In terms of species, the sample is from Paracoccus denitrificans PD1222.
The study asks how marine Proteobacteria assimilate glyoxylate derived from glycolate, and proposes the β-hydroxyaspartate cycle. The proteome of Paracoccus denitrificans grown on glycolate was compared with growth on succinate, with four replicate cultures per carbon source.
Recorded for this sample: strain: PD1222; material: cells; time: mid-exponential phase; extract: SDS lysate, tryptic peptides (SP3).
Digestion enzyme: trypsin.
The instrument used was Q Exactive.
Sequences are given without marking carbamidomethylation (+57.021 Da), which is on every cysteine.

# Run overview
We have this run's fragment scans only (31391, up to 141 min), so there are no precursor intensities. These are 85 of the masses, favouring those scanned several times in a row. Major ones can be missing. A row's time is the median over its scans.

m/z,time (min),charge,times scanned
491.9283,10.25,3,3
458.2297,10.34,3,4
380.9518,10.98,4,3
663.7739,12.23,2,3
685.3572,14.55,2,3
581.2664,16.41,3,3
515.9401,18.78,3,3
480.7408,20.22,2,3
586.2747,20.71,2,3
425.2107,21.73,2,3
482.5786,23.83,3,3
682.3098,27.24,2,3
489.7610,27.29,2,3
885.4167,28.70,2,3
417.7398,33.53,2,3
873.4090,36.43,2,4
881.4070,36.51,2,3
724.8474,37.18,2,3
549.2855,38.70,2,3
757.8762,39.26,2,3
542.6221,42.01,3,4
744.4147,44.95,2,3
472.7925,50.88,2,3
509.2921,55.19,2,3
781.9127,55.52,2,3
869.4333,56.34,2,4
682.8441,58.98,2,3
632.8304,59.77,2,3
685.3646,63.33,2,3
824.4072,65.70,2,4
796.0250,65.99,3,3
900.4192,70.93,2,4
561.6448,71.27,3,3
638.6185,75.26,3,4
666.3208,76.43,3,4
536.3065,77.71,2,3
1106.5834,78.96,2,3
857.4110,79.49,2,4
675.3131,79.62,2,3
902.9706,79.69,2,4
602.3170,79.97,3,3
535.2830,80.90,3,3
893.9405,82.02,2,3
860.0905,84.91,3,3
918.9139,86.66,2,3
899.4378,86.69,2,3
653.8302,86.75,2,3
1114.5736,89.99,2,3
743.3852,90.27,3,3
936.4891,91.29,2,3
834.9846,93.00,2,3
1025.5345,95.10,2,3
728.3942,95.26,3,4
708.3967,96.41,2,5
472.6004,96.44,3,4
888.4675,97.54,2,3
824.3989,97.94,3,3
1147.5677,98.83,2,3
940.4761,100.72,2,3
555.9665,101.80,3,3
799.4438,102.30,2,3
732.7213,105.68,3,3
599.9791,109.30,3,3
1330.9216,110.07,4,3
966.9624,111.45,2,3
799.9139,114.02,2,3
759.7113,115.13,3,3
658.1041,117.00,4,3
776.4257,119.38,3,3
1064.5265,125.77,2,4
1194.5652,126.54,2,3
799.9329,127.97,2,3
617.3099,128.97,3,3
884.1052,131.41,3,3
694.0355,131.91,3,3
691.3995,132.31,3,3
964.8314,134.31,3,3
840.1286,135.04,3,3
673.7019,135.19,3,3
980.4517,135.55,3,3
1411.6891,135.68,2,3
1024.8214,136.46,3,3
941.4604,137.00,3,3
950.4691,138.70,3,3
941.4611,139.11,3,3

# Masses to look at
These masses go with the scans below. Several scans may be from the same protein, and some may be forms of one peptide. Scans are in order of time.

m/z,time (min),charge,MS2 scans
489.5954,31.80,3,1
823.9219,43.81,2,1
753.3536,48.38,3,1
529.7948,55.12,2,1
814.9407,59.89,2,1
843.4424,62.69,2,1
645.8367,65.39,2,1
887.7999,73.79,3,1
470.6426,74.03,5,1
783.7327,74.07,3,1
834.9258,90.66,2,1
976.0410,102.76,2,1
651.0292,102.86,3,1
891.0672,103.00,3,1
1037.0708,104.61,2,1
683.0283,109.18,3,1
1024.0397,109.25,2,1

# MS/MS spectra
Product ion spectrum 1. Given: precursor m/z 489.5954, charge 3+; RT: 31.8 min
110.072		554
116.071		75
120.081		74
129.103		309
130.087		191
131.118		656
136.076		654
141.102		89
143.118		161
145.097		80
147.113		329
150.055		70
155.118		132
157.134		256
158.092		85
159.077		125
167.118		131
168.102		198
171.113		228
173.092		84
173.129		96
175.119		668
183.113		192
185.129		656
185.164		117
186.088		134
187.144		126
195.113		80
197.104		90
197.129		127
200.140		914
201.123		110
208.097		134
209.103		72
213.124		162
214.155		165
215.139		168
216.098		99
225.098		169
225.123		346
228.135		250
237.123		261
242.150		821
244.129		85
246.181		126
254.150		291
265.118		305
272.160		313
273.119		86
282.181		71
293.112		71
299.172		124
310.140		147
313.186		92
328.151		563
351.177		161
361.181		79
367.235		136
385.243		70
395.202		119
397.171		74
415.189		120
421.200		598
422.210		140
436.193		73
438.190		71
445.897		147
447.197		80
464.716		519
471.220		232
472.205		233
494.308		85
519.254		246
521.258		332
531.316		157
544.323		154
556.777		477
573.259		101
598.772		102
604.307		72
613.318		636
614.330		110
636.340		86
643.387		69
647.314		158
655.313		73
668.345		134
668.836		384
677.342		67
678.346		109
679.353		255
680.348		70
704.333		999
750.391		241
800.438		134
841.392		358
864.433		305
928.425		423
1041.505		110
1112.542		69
Annotated peaks:
* 110.07 = imm H
* 158.09 = y1-NH3
* 175.12 = y1
* 214.16 = a2
* 225.12 = b2-NH3
* 242.15 = b2
* 254.15 = ALS-H2O internal
* 272.16 = ALS internal
* 273.12 = y2-NH3
* 313.19 = QLA internal
* 361.18 = y3
* 385.24 = LALS internal
* 395.20 = LSHG internal
* 421.20 = y8²⁺
* 464.72 = y9²⁺
* 519.25 = y5
* 521.26 = y10²⁺
* 556.78 = y11²⁺
* 613.32 = y12²⁺
* 647.31 = y6
* 668.35 = y13-H2O²⁺
* 668.84 = y13-NH3²⁺
* 677.34 = y13²⁺
* 704.33 = y7
* 841.39 = y8
* 928.43 = y9
* 1041.51 = y10
* 1112.54 = y11
Peptide: IQLALSHGQGTADR
Confidence: 99%
Protein: Transcriptional regulator, GntR family (Pden_1183, A1B194)

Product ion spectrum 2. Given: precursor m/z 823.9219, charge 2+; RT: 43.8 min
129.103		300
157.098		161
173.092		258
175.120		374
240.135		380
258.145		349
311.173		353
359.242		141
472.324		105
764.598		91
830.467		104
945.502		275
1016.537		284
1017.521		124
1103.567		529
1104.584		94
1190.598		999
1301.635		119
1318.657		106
Annotated peaks:
* 129.10 = a2
* 157.10 = b2
* 173.09 = TA internal
* 175.12 = y1
* 240.14 = b3-H2O
* 258.15 = b3
* 311.17 = b4-H2O
* 359.24 = y3
* 472.32 = y4
* 830.47 = y7
* 945.50 = y8
* 1016.54 = y9
* 1103.57 = y10
* 1190.60 = y11
* 1301.64 = y12-NH3
* 1318.66 = y12
Peptide: GVTAQSSADQTELALR
Confidence: 99%
Protein: Secretion protein HlyD family protein (Pden_2675, A1B5G8)

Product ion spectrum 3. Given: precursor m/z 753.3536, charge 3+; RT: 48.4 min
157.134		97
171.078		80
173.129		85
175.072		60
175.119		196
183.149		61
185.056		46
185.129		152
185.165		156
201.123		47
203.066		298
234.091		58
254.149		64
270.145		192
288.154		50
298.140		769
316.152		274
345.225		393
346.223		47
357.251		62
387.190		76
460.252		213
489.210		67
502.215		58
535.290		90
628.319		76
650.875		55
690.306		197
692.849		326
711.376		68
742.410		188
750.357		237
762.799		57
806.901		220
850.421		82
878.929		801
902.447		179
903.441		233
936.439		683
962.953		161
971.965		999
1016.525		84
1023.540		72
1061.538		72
Annotated peaks:
* 157.13 = IA-CO internal
* 173.13 = SI-CO internal
* 175.07 = a2
* 175.12 = y1
* 185.06 = b2-H2O
* 185.13 = IA internal
* 201.12 = SI internal
* 203.07 = b2
* 288.15 = a3
* 298.14 = b3-H2O
* 316.15 = b3
* 345.23 = y3
* 387.19 = b4
* 460.25 = y4
* 502.22 = b5
* 535.29 = y9²⁺
* 628.32 = y11²⁺
* 692.85 = y12²⁺
* 750.36 = y13²⁺
* 806.90 = y14²⁺
* 850.42 = y15²⁺
* 878.93 = y16²⁺
* 936.44 = y17²⁺
* 962.95 = y18-H2O²⁺
* 971.97 = y18²⁺
Peptide: DSIADGSLDEGEPIRQDDVAR
Confidence: 99%
Protein: Transcriptional regulator, GntR family (Pden_1183, A1B194)

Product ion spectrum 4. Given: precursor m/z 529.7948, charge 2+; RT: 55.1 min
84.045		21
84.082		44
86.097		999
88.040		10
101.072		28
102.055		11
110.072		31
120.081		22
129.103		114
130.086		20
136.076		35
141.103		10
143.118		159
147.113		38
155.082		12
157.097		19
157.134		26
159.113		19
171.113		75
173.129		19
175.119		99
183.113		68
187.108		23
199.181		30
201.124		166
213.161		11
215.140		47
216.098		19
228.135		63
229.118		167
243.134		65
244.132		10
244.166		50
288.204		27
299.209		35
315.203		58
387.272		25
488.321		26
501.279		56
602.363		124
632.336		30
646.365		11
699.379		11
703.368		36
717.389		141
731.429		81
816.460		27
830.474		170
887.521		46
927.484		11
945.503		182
Annotated peaks:
* 86.10 = imm L/I
* 88.04 = imm D
* 175.12 = y1
* 201.12 = a2
* 213.16 = VI internal
* 216.10 = NT internal
* 229.12 = b2
* 288.20 = y2
* 387.27 = y3
* 488.32 = y4
* 602.36 = y5
* 699.38 = y6-H2O
* 717.39 = y6
* 830.47 = y7
* 927.48 = y8-H2O
* 945.50 = y8
Peptide: IDLDNTVIR
Confidence: 99%
Protein: Secretion protein HlyD family protein (Pden_2675, A1B5G8)

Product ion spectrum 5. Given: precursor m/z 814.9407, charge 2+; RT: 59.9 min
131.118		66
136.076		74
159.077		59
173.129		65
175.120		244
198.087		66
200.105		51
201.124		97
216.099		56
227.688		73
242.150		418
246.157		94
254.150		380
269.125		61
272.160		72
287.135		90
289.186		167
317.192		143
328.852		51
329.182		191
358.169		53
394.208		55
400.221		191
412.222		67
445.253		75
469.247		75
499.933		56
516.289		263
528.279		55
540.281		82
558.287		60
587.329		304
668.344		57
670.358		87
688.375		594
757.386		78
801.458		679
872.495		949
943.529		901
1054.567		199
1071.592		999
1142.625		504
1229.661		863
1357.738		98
Annotated peaks:
* 159.08 = b2
* 173.13 = SL-CO internal
* 175.12 = y1
* 198.09 = QS-H2O internal
* 201.12 = SL internal
* 216.10 = QS internal
* 242.15 = LQ internal
* 246.16 = y2
* 254.15 = b3-H2O
* 269.13 = QSA-H2O internal
* 272.16 = b3
* 287.14 = QSA internal
* 317.19 = y3
* 329.18 = SLQ internal
* 400.22 = b4
* 445.25 = y4
* 469.25 = b5-H2O
* 516.29 = y5
* 540.28 = b6-H2O
* 558.29 = b6
* 587.33 = y6
* 668.34 = b7-H2O
* 670.36 = y7-H2O
* 688.38 = y7
* 757.39 = b8
* 801.46 = y8
* 872.50 = y9
* 943.53 = y10
* 1054.57 = y11-NH3
* 1071.59 = y11
* 1142.63 = y12
* 1229.66 = y13
* 1357.74 = y14
Peptide: ASLQSAQAALTAAQAAR
Confidence: 99%
Protein: Secretion protein HlyD family protein (Pden_2675, A1B5G8)

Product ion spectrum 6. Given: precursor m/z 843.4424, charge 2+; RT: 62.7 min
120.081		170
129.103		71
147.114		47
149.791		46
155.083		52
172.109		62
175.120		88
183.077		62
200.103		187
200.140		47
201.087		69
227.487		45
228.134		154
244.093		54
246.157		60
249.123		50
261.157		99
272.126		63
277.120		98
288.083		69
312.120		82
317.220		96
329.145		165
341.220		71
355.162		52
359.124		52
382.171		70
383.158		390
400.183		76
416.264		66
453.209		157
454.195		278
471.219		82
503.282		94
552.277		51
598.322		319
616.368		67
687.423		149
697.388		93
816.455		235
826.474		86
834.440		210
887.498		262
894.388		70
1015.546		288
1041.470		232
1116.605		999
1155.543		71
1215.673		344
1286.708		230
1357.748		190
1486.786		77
Annotated peaks:
* 172.11 = a2
* 175.12 = y1
* 183.08 = b2-NH3
* 200.10 = b2
* 201.09 = AE internal
* 246.16 = y2
* 272.13 = AEA internal
* 312.12 = b3-NH3
* 329.15 = b3
* 382.17 = b4-H2O
* 383.16 = b4-NH3
* 400.18 = b4
* 416.26 = y4
* 453.21 = b5-H2O
* 454.20 = b5-NH3
* 471.22 = b5
* 552.28 = b6-H2O
* 687.42 = y7
* 816.46 = y8
* 834.44 = precursor-H2O²⁺
* 887.50 = y9
* 1015.55 = y10
* 1116.61 = y11
* 1215.67 = y12
* 1286.71 = y13
* 1357.75 = y14
* 1486.79 = y15
Peptide: QAEAAVTQAESAIAVAR
Confidence: 99%
Protein: Secretion protein HlyD family protein (Pden_2675, A1B5G8)

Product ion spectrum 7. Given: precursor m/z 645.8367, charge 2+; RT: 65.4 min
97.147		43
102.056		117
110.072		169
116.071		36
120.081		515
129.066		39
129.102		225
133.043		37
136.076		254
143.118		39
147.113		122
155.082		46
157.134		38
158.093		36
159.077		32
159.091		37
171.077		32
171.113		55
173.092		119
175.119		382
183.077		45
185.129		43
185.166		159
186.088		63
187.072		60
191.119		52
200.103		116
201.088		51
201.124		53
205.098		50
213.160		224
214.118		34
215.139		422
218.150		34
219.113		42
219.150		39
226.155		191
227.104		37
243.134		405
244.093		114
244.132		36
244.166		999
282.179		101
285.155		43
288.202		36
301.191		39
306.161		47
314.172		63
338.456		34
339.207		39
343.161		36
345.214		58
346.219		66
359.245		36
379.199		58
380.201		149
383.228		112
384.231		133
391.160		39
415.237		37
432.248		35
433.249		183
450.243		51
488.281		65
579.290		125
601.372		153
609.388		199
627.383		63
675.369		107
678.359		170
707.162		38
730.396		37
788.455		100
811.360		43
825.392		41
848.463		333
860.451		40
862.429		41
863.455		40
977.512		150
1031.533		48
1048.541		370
Annotated peaks:
* 102.06 = imm E
* 120.08 = imm F
* 158.09 = y1-NH3
* 175.12 = y1
* 215.14 = a2
* 243.13 = b2
* 314.17 = b3
* 450.24 = y3
* 579.29 = y4
* 678.36 = y5
* 848.46 = y7
* 977.51 = y8
* 1048.54 = y9
Peptide: LEAEGLVEFQR
Confidence: 99%
Protein: Transcriptional regulator, GntR family (Pden_1183, A1B194)

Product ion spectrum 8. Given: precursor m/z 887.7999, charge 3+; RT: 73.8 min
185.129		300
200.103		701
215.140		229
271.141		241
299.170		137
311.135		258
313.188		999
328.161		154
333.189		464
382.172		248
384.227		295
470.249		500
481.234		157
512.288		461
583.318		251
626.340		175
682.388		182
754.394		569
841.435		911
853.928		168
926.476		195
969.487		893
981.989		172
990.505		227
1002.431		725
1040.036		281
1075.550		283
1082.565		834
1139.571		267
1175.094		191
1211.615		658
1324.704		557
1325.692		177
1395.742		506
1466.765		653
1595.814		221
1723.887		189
Annotated peaks:
* 185.13 = b2
* 200.10 = AQ internal
* 271.14 = AQA internal
* 299.17 = QAV internal
* 313.19 = b3
* 328.16 = QAQ internal
* 333.19 = y3
* 384.23 = b4
* 470.25 = y4
* 512.29 = b5
* 583.32 = b6
* 626.34 = y6
* 682.39 = b7
* 754.39 = y7
* 841.44 = y8
* 853.93 = y17-NH3²⁺
* 926.48 = y18²⁺
* 969.49 = y9
* 981.99 = y19-NH3²⁺
* 990.51 = y19²⁺
* 1040.04 = y20²⁺
* 1075.55 = y21²⁺
* 1082.57 = y10
* 1139.57 = y22²⁺
* 1175.09 = y23²⁺
* 1211.62 = y11
* 1324.70 = y12
* 1395.74 = y13
* 1466.77 = y14
* 1595.81 = y15
* 1723.89 = y17
Peptide: LAQAQAVQQGAEAALEIQSQGVHSAR
Confidence: 90%
Protein: Secretion protein HlyD family protein (Pden_2675, A1B5G8)

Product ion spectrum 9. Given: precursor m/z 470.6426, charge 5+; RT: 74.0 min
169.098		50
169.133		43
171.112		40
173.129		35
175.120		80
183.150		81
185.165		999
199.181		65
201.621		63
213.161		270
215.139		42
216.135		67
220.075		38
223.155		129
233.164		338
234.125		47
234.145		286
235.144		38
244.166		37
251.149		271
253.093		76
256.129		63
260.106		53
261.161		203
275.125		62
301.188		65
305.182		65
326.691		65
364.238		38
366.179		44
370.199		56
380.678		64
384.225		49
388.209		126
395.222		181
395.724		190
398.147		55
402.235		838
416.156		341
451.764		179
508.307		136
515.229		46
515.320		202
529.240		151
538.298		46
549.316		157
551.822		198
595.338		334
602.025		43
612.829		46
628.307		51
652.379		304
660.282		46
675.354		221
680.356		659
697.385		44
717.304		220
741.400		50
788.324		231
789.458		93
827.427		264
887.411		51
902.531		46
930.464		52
Annotated peaks:
* 169.10 = PA internal
* 185.17 = a2
* 201.62 = y4²⁺
* 213.16 = b2
* 216.14 = y2-H2O
* 223.16 = HI-CO internal
* 234.15 = y2
* 251.15 = HI internal
* 253.09 = DH internal
* 256.13 = PAS internal
* 260.11 = MGA internal
* 275.13 = HH internal
* 305.18 = y3
* 326.69 = y6²⁺
* 366.18 = DHI internal
* 384.23 = y4-H2O
* 388.21 = LHH internal
* 395.22 = y7²⁺
* 402.24 = y4
* 416.16 = YDH internal
* 451.76 = y8²⁺
* 508.31 = y9²⁺
* 515.23 = VYDH internal
* 515.32 = y5
* 529.24 = YDHI internal
* 551.82 = y10²⁺
* 595.34 = y11²⁺
* 628.31 = b5
* 652.38 = y6
* 675.35 = y12²⁺
* 741.40 = b6
* 902.53 = y8
Peptide: LVYDHIMGACSSLLHHLPASK
Confidence: 99%
Protein: Transcriptional regulator, GntR family (Pden_1183, A1B194)

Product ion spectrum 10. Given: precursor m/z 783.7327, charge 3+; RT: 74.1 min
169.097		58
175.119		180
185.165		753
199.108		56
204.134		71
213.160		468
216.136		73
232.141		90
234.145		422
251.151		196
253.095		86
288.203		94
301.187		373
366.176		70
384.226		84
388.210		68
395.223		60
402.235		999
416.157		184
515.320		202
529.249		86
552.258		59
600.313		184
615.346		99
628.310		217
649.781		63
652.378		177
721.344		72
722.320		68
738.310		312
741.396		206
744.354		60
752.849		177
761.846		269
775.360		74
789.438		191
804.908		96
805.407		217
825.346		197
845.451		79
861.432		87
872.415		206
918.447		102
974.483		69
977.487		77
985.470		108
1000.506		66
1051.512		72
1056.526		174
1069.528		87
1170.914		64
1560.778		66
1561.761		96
The same neutral mass as scan 9, at another charge and at about the same time. Recurring here: that scan's b2, b5, b6, y2, y4, y5, y6 and y7²⁺.
Annotated peaks:
* 169.10 = PA internal
* 185.17 = a2
* 213.16 = b2
* 216.14 = y2-H2O
* 234.15 = y2
* 251.15 = HI internal
* 253.10 = DH internal
* 366.18 = DHI internal
* 384.23 = y4-H2O
* 388.21 = LHH internal
* 395.22 = y7²⁺
* 402.24 = y4
* 416.16 = YDH internal
* 515.32 = y5
* 600.31 = a5
* 628.31 = b5
* 652.38 = y6
* 741.40 = b6
* 789.44 = y7
* 804.91 = y15²⁺
* 974.48 = b17²⁺
Peptide: LVYDHIMGACSSLLHHLPASK
Confidence: 90%
Protein: Transcriptional regulator, GntR family (Pden_1183, A1B194)

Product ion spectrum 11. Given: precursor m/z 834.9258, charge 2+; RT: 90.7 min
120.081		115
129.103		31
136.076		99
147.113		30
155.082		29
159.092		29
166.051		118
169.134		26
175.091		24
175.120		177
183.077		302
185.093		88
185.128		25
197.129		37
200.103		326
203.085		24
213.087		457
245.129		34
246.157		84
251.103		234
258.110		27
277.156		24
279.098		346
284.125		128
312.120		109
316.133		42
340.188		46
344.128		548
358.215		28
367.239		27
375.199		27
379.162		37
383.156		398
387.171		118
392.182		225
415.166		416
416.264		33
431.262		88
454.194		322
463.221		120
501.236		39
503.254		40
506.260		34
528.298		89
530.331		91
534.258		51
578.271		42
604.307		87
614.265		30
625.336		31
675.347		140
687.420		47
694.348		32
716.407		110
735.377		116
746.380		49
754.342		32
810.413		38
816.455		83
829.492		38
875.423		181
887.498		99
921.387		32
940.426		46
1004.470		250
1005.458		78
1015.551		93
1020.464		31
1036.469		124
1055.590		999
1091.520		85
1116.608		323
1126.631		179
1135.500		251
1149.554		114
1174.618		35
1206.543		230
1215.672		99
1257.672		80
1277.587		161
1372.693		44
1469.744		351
Against scan 6, the neutral mass is about 17.03 Da lighter. Shared peaks include scan 6's y2, y4, y7, y8, y9, y10, y11 and y12. Shifted by that mass: scan 6's b3 to 312.12, b4 to 383.16, b5 to 454.19.
Annotated peaks:
* 155.08 = a2
* 166.05 = b2-NH3
* 175.12 = y1
* 183.08 = b2
* 246.16 = y2
* 284.13 = a3
* 312.12 = b3
* 383.16 = b4
* 416.26 = y4
* 454.19 = b5
* 687.42 = y7
* 816.46 = y8
* 887.50 = y9
* 1015.55 = y10
* 1116.61 = y11
* 1215.67 = y12
Peptide: [-17.0265]-QAEAAVTQAESAIAVAR
Confidence: 90%
Protein: Secretion protein HlyD family protein (Pden_2675, A1B5G8)
Probably co-isolated: AQPDMAPELWVNAVK (2+), giving y1 147.11, b2 200.10, y4 431.26, y5 530.33, b6 614.27, y6 716.41, y7 829.49, y9 1055.59, y10 1126.63, y11 1257.67, y12 1372.69, y13 1469.74

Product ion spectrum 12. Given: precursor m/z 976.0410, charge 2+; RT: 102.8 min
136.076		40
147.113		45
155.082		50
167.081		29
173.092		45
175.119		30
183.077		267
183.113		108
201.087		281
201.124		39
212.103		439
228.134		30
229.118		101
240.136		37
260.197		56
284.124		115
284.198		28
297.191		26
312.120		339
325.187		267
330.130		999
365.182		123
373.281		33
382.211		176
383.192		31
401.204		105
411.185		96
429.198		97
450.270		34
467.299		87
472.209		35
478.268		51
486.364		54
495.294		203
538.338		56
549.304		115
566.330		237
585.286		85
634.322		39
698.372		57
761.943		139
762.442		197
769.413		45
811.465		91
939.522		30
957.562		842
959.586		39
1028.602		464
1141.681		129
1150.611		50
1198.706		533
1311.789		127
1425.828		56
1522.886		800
Annotated peaks:
* 147.11 = y1
* 173.09 = a2
* 183.08 = b2-H2O
* 201.09 = b2
* 201.12 = EV-CO internal
* 212.10 = PN internal
* 228.13 = NL internal
* 229.12 = EV internal
* 260.20 = y2
* 284.20 = LGL internal
* 312.12 = b3-H2O
* 325.19 = PNL internal
* 330.13 = b3
* 373.28 = y3
* 382.21 = PNLG internal
* 401.20 = a4
* 411.19 = b4-H2O
* 429.20 = b4
* 486.36 = y4
* 495.29 = PNLGL internal
* 566.33 = PNLGLA internal
* 585.29 = PTASDI internal
* 761.94 = y15²⁺
* 762.44 = y15²⁺ M+1
* 957.56 = y9
* 1028.60 = y10
* 1141.68 = y11
* 1198.71 = y12
* 1311.79 = y13
* 1425.83 = y14
* 1522.89 = y15
Peptide: EAEVPNLGLAPTASDIILK
Confidence: 99%
Protein: Transcriptional regulator, GntR family (Pden_1183, A1B194)

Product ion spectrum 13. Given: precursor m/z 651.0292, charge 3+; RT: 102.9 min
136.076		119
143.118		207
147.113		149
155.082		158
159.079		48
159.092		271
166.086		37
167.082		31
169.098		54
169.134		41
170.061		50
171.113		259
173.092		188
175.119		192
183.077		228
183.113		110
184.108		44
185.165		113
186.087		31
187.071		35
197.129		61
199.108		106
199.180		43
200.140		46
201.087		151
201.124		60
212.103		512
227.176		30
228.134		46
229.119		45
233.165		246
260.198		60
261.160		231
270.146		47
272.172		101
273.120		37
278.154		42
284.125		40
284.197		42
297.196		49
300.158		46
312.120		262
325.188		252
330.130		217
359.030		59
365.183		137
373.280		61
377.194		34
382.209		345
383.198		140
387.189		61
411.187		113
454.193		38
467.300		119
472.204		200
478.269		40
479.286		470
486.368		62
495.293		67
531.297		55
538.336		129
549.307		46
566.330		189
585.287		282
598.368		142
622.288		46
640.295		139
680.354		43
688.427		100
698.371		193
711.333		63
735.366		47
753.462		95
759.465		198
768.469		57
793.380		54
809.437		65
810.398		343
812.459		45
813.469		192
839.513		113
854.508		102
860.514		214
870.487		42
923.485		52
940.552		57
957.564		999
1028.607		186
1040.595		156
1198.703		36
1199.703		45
Same neutral mass as scan 12, in a different charge state and at about the same time. The peaks in common include scan 12's b3, y1, y2, y3, y4, y9, y10 and y12.
Annotated peaks:
* 147.11 = y1
* 173.09 = a2
* 183.08 = b2-H2O
* 201.09 = b2
* 260.20 = y2
* 270.15 = APT internal
* 284.20 = LGL internal
* 300.16 = AEV internal
* 312.12 = b3-H2O
* 325.19 = PNL internal
* 330.13 = b3
* 373.28 = y3
* 382.21 = PNLG internal
* 387.19 = ASDI internal
* 411.19 = b4-H2O
* 472.20 = PTASD internal
* 479.29 = y9²⁺
* 486.37 = y4
* 495.29 = PNLGL internal
* 566.33 = PNLGLA internal
* 585.29 = PTASDI internal
* 622.29 = b6-H2O
* 640.30 = b6
* 688.43 = y6
* 735.37 = b7-H2O
* 759.47 = y7
* 793.38 = b8-NH3
* 810.40 = b8
* 860.51 = y8
* 923.49 = b9
* 957.56 = y9
* 1028.61 = y10
* 1198.70 = y12
* 1199.70 = y12 M+1
Peptide: EAEVPNLGLAPTASDIILK
Confidence: 99%
Protein: Transcriptional regulator, GntR family (Pden_1183, A1B194)

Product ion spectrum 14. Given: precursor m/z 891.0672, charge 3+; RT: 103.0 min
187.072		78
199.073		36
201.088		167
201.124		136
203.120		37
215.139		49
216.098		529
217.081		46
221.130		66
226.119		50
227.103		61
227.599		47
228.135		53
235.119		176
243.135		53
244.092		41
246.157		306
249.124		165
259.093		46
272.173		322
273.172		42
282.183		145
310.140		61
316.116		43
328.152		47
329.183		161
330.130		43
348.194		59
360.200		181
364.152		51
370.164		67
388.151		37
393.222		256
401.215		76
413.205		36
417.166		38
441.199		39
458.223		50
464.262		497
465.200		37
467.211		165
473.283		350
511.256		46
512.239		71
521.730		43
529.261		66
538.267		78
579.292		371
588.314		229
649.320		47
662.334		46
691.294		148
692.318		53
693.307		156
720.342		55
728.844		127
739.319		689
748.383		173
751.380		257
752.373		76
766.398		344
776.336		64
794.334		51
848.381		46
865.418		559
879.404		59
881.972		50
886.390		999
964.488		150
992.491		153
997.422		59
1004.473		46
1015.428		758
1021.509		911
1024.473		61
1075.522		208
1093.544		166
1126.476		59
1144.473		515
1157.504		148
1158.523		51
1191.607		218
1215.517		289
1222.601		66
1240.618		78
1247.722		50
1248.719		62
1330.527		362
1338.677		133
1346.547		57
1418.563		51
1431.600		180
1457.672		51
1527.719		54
Annotated peaks:
* 187.07 = DA internal
* 199.07 = TD-H2O internal
* 201.09 = AE internal
* 201.12 = b2
* 217.08 = TD internal
* 221.13 = TF-CO internal
* 227.10 = PE internal
* 235.12 = PH internal
* 246.16 = y2
* 249.12 = TF internal
* 259.09 = EE internal
* 282.18 = b3-H2O
* 310.14 = TPE-H2O internal
* 316.12 = DAE internal
* 328.15 = TPE internal
* 330.13 = AEE internal
* 364.15 = FTD internal
* 370.16 = y6²⁺
* 393.22 = y3
* 417.17 = TDAE internal
* 464.26 = y4
* 465.20 = TFTD internal
* 467.21 = PHMT internal
* 538.27 = b10-H2O²⁺
* 579.29 = y5
* 662.33 = b12-H2O²⁺
* 691.29 = PETFTD internal
* 693.31 = PHMTPE internal
* 728.84 = b13²⁺
* 739.32 = y6
* 748.38 = b7-H2O
* 766.40 = b7
* 886.39 = y7
* 992.49 = b9
* 997.42 = y8-H2O
* 1015.43 = y8
* 1075.52 = b10-H2O
* 1093.54 = b10
* 1126.48 = y9-H2O
* 1144.47 = y9
* 1215.52 = y10
* 1222.60 = b11-H2O
* 1240.62 = b11
* 1330.53 = y11
* 1431.60 = y12
* 1527.72 = b14
Peptide: LSVPHMTPETFTDAEEFCDAFAR
Confidence: 99%
Protein: Transcriptional regulator, GntR family (Pden_1183, A1B194)
Probably co-isolated: TNLEAYIANNDRDSNETDNAFGIGVNYDLGGAR (4+), giving b2 216.10, b3 329.18, y4 360.20, b4 458.22, y5 473.28, b5 529.26, y6 588.31, y7 751.38, y8 865.42, y9 964.49, y10 1021.51, y12 1191.61, y13 1338.68

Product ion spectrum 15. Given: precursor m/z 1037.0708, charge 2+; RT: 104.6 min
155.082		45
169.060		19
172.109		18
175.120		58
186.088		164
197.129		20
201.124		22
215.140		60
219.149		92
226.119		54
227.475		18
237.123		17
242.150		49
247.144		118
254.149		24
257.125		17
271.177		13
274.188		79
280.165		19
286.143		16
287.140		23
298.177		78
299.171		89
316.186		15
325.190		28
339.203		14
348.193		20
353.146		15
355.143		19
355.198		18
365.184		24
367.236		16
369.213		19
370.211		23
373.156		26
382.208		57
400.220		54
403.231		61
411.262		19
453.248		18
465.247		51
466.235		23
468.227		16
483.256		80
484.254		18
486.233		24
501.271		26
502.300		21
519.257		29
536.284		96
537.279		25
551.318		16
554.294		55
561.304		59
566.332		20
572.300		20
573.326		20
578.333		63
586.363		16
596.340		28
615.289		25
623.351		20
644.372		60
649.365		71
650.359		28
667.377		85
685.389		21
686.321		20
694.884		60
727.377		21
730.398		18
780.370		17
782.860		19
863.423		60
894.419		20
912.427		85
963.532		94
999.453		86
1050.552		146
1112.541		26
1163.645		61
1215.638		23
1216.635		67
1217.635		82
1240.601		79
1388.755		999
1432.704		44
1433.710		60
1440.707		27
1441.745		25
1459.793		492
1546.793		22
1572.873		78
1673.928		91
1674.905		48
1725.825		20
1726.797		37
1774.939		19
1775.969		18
Annotated peaks:
* 169.06 = b2-NH3
* 175.12 = y1
* 186.09 = b2
* 197.13 = LT-H2O internal
* 201.12 = LS internal
* 215.14 = LT internal
* 226.12 = PQ internal
* 242.15 = QL internal
* 271.18 = a3
* 274.19 = y2
* 298.18 = LTT-H2O internal
* 299.17 = b3
* 316.19 = LTT internal
* 339.20 = PQL internal
* 382.21 = b4-H2O
* 400.22 = b4
* 403.23 = y3
* 483.26 = b5-H2O
* 501.27 = b5
* 502.30 = y4
* 596.34 = b6-H2O
* 644.37 = y6
* 667.38 = b7-H2O
* 685.39 = b7
* 694.88 = y13²⁺
* 730.40 = y14²⁺
* 963.53 = y9
* 1050.55 = y10
* 1163.65 = y11
* 1388.76 = y13
* 1459.79 = y14
* 1572.87 = y15
* 1673.93 = y16
Peptide: GQLTTIAPQLSGYVAAVEVR
Confidence: 99%
Protein: Secretion protein HlyD family protein (Pden_2675, A1B5G8)

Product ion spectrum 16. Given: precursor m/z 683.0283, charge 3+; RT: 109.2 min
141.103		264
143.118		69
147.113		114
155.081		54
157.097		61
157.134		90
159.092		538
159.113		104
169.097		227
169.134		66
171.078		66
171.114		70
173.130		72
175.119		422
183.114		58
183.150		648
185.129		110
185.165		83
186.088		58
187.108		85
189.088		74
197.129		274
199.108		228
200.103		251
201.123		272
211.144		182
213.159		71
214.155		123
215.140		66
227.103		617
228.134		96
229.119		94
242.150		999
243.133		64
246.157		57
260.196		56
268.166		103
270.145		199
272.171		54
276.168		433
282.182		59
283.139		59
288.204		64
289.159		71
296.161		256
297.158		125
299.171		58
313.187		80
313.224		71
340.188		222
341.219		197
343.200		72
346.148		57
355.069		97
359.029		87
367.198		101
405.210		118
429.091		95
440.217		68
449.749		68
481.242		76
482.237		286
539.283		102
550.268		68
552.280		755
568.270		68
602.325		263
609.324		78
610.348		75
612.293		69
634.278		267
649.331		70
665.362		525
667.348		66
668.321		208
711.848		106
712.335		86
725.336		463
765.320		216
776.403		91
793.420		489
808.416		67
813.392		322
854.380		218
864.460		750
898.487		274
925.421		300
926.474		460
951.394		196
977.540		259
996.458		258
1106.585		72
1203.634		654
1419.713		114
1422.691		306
Annotated peaks:
* 175.12 = y1
* 214.16 = a3
* 242.15 = b3
* 276.17 = y2
* 313.19 = IAQ internal
* 313.22 = a4
* 340.19 = PEI internal
* 341.22 = b4
* 405.21 = y3
* 539.28 = PEIAQ internal
* 552.28 = y4
* 602.33 = y10²⁺
* 665.36 = y5
* 776.40 = y6-NH3
* 793.42 = y6
* 864.46 = y7
* 977.54 = y8
* 1106.59 = y9
* 1203.63 = y10
* 1419.71 = y12
Peptide: GAIVTSVSEPEIAQIFETR
Confidence: 99%
Protein: Transcriptional regulator, GntR family (Pden_1183, A1B194)

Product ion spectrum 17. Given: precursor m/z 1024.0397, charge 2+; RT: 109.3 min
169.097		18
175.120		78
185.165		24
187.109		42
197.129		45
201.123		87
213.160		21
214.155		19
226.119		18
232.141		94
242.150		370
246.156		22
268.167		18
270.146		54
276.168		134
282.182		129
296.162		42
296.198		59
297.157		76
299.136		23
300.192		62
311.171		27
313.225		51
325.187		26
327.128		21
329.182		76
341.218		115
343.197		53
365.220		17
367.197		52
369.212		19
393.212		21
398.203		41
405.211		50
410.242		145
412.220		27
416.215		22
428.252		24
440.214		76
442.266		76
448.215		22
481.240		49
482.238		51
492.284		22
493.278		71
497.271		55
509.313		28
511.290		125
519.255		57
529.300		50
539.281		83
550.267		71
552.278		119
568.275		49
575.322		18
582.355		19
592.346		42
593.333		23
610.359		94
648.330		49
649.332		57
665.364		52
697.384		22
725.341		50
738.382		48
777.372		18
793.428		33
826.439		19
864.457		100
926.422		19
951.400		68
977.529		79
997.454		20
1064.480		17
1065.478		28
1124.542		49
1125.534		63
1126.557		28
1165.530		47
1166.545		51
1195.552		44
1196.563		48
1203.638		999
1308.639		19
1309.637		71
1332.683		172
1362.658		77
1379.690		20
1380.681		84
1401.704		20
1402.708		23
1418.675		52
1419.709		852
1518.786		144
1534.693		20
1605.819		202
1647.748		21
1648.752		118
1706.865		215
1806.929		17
Same neutral mass as scan 16, in a different charge state and at about the same time. Recurring here: that scan's y2, y3, y4, y5, y6, y7, y10 and y12.
Annotated peaks:
* 175.12 = y1
* 185.17 = IV-CO internal
* 201.12 = VT internal
* 213.16 = IV internal
* 214.16 = a3
* 242.15 = b3
* 276.17 = y2
* 313.23 = a4
* 341.22 = b4
* 405.21 = y3
* 442.27 = b5
* 511.29 = b6-H2O
* 529.30 = b6
* 539.28 = PEIAQ internal
* 552.28 = y4
* 610.36 = b7-H2O
* 648.33 = y5-NH3
* 665.36 = y5
* 697.38 = b8-H2O
* 793.43 = y6
* 826.44 = b9-H2O
* 864.46 = y7
* 1203.64 = y10
* 1332.68 = y11
* 1401.70 = y12-H2O
* 1402.71 = y12-H2O M+1
* 1419.71 = y12
* 1518.79 = y13
* 1605.82 = y14
* 1706.87 = y15
Peptide: GAIVTSVSEPEIAQIFETR
Confidence: 99%
Protein: Transcriptional regulator, GntR family (Pden_1183, A1B194)
Probably co-isolated: VSLVNDGPVTIWMDSADRA (2+), giving b2 187.11, y2 246.16, b3 300.19, y5 519.26, y8 951.40, y9 1064.48, y10 1165.53, y13 1418.68, y15 1647.75

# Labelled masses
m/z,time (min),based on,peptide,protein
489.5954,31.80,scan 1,IQLALSHGQGTADR,"Transcriptional regulator, GntR family (A1B194)"
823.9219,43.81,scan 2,GVTAQSSADQTELALR,Secretion protein HlyD family protein (A1B5G8)
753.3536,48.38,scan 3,DSIADGSLDEGEPIRQDDVAR,"Transcriptional regulator, GntR family (A1B194)"
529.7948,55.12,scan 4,IDLDNTVIR,Secretion protein HlyD family protein (A1B5G8)
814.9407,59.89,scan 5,ASLQSAQAALTAAQAAR,Secretion protein HlyD family protein (A1B5G8)
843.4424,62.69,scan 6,QAEAAVTQAESAIAVAR,Secretion protein HlyD family protein (A1B5G8)
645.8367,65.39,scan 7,LEAEGLVEFQR,"Transcriptional regulator, GntR family (A1B194)"
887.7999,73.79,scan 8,LAQAQAVQQGAEAALEIQSQGVHSAR,Secretion protein HlyD family protein (A1B5G8)
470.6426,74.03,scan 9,LVYDHIMGACSSLLHHLPASK,"Transcriptional regulator, GntR family (A1B194)"
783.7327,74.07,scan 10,LVYDHIMGACSSLLHHLPASK,"Transcriptional regulator, GntR family (A1B194)"
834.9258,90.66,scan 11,[-17.0265]-QAEAAVTQAESAIAVAR,Secretion protein HlyD family protein (A1B5G8)
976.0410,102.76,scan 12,EAEVPNLGLAPTASDIILK,"Transcriptional regulator, GntR family (A1B194)"
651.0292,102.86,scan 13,EAEVPNLGLAPTASDIILK,"Transcriptional regulator, GntR family (A1B194)"
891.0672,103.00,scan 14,LSVPHMTPETFTDAEEFCDAFAR,"Transcriptional regulator, GntR family (A1B194)"
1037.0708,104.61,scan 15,GQLTTIAPQLSGYVAAVEVR,Secretion protein HlyD family protein (A1B5G8)
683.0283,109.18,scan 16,GAIVTSVSEPEIAQIFETR,"Transcriptional regulator, GntR family (A1B194)"
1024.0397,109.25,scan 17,GAIVTSVSEPEIAQIFETR,"Transcriptional regulator, GntR family (A1B194)"

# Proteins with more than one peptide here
- Scans 1, 3, 7, 9, 10, 12, 13, 14, 16 and 17: 7 peptides of Transcriptional regulator, GntR family (Pden_1183, A1B194). These scans cover residues 5-23, 27-47, 63-73, 76-94, 104-126, 170-183 and 203-223 of its 226 residues.
- Scans 2, 4, 5, 6, 8, 11 and 15: 6 peptides of Secretion protein HlyD family protein (Pden_2675, A1B5G8). These scans cover residues 46-65, 88-130, 147-179 and 208-216 of its 360 residues.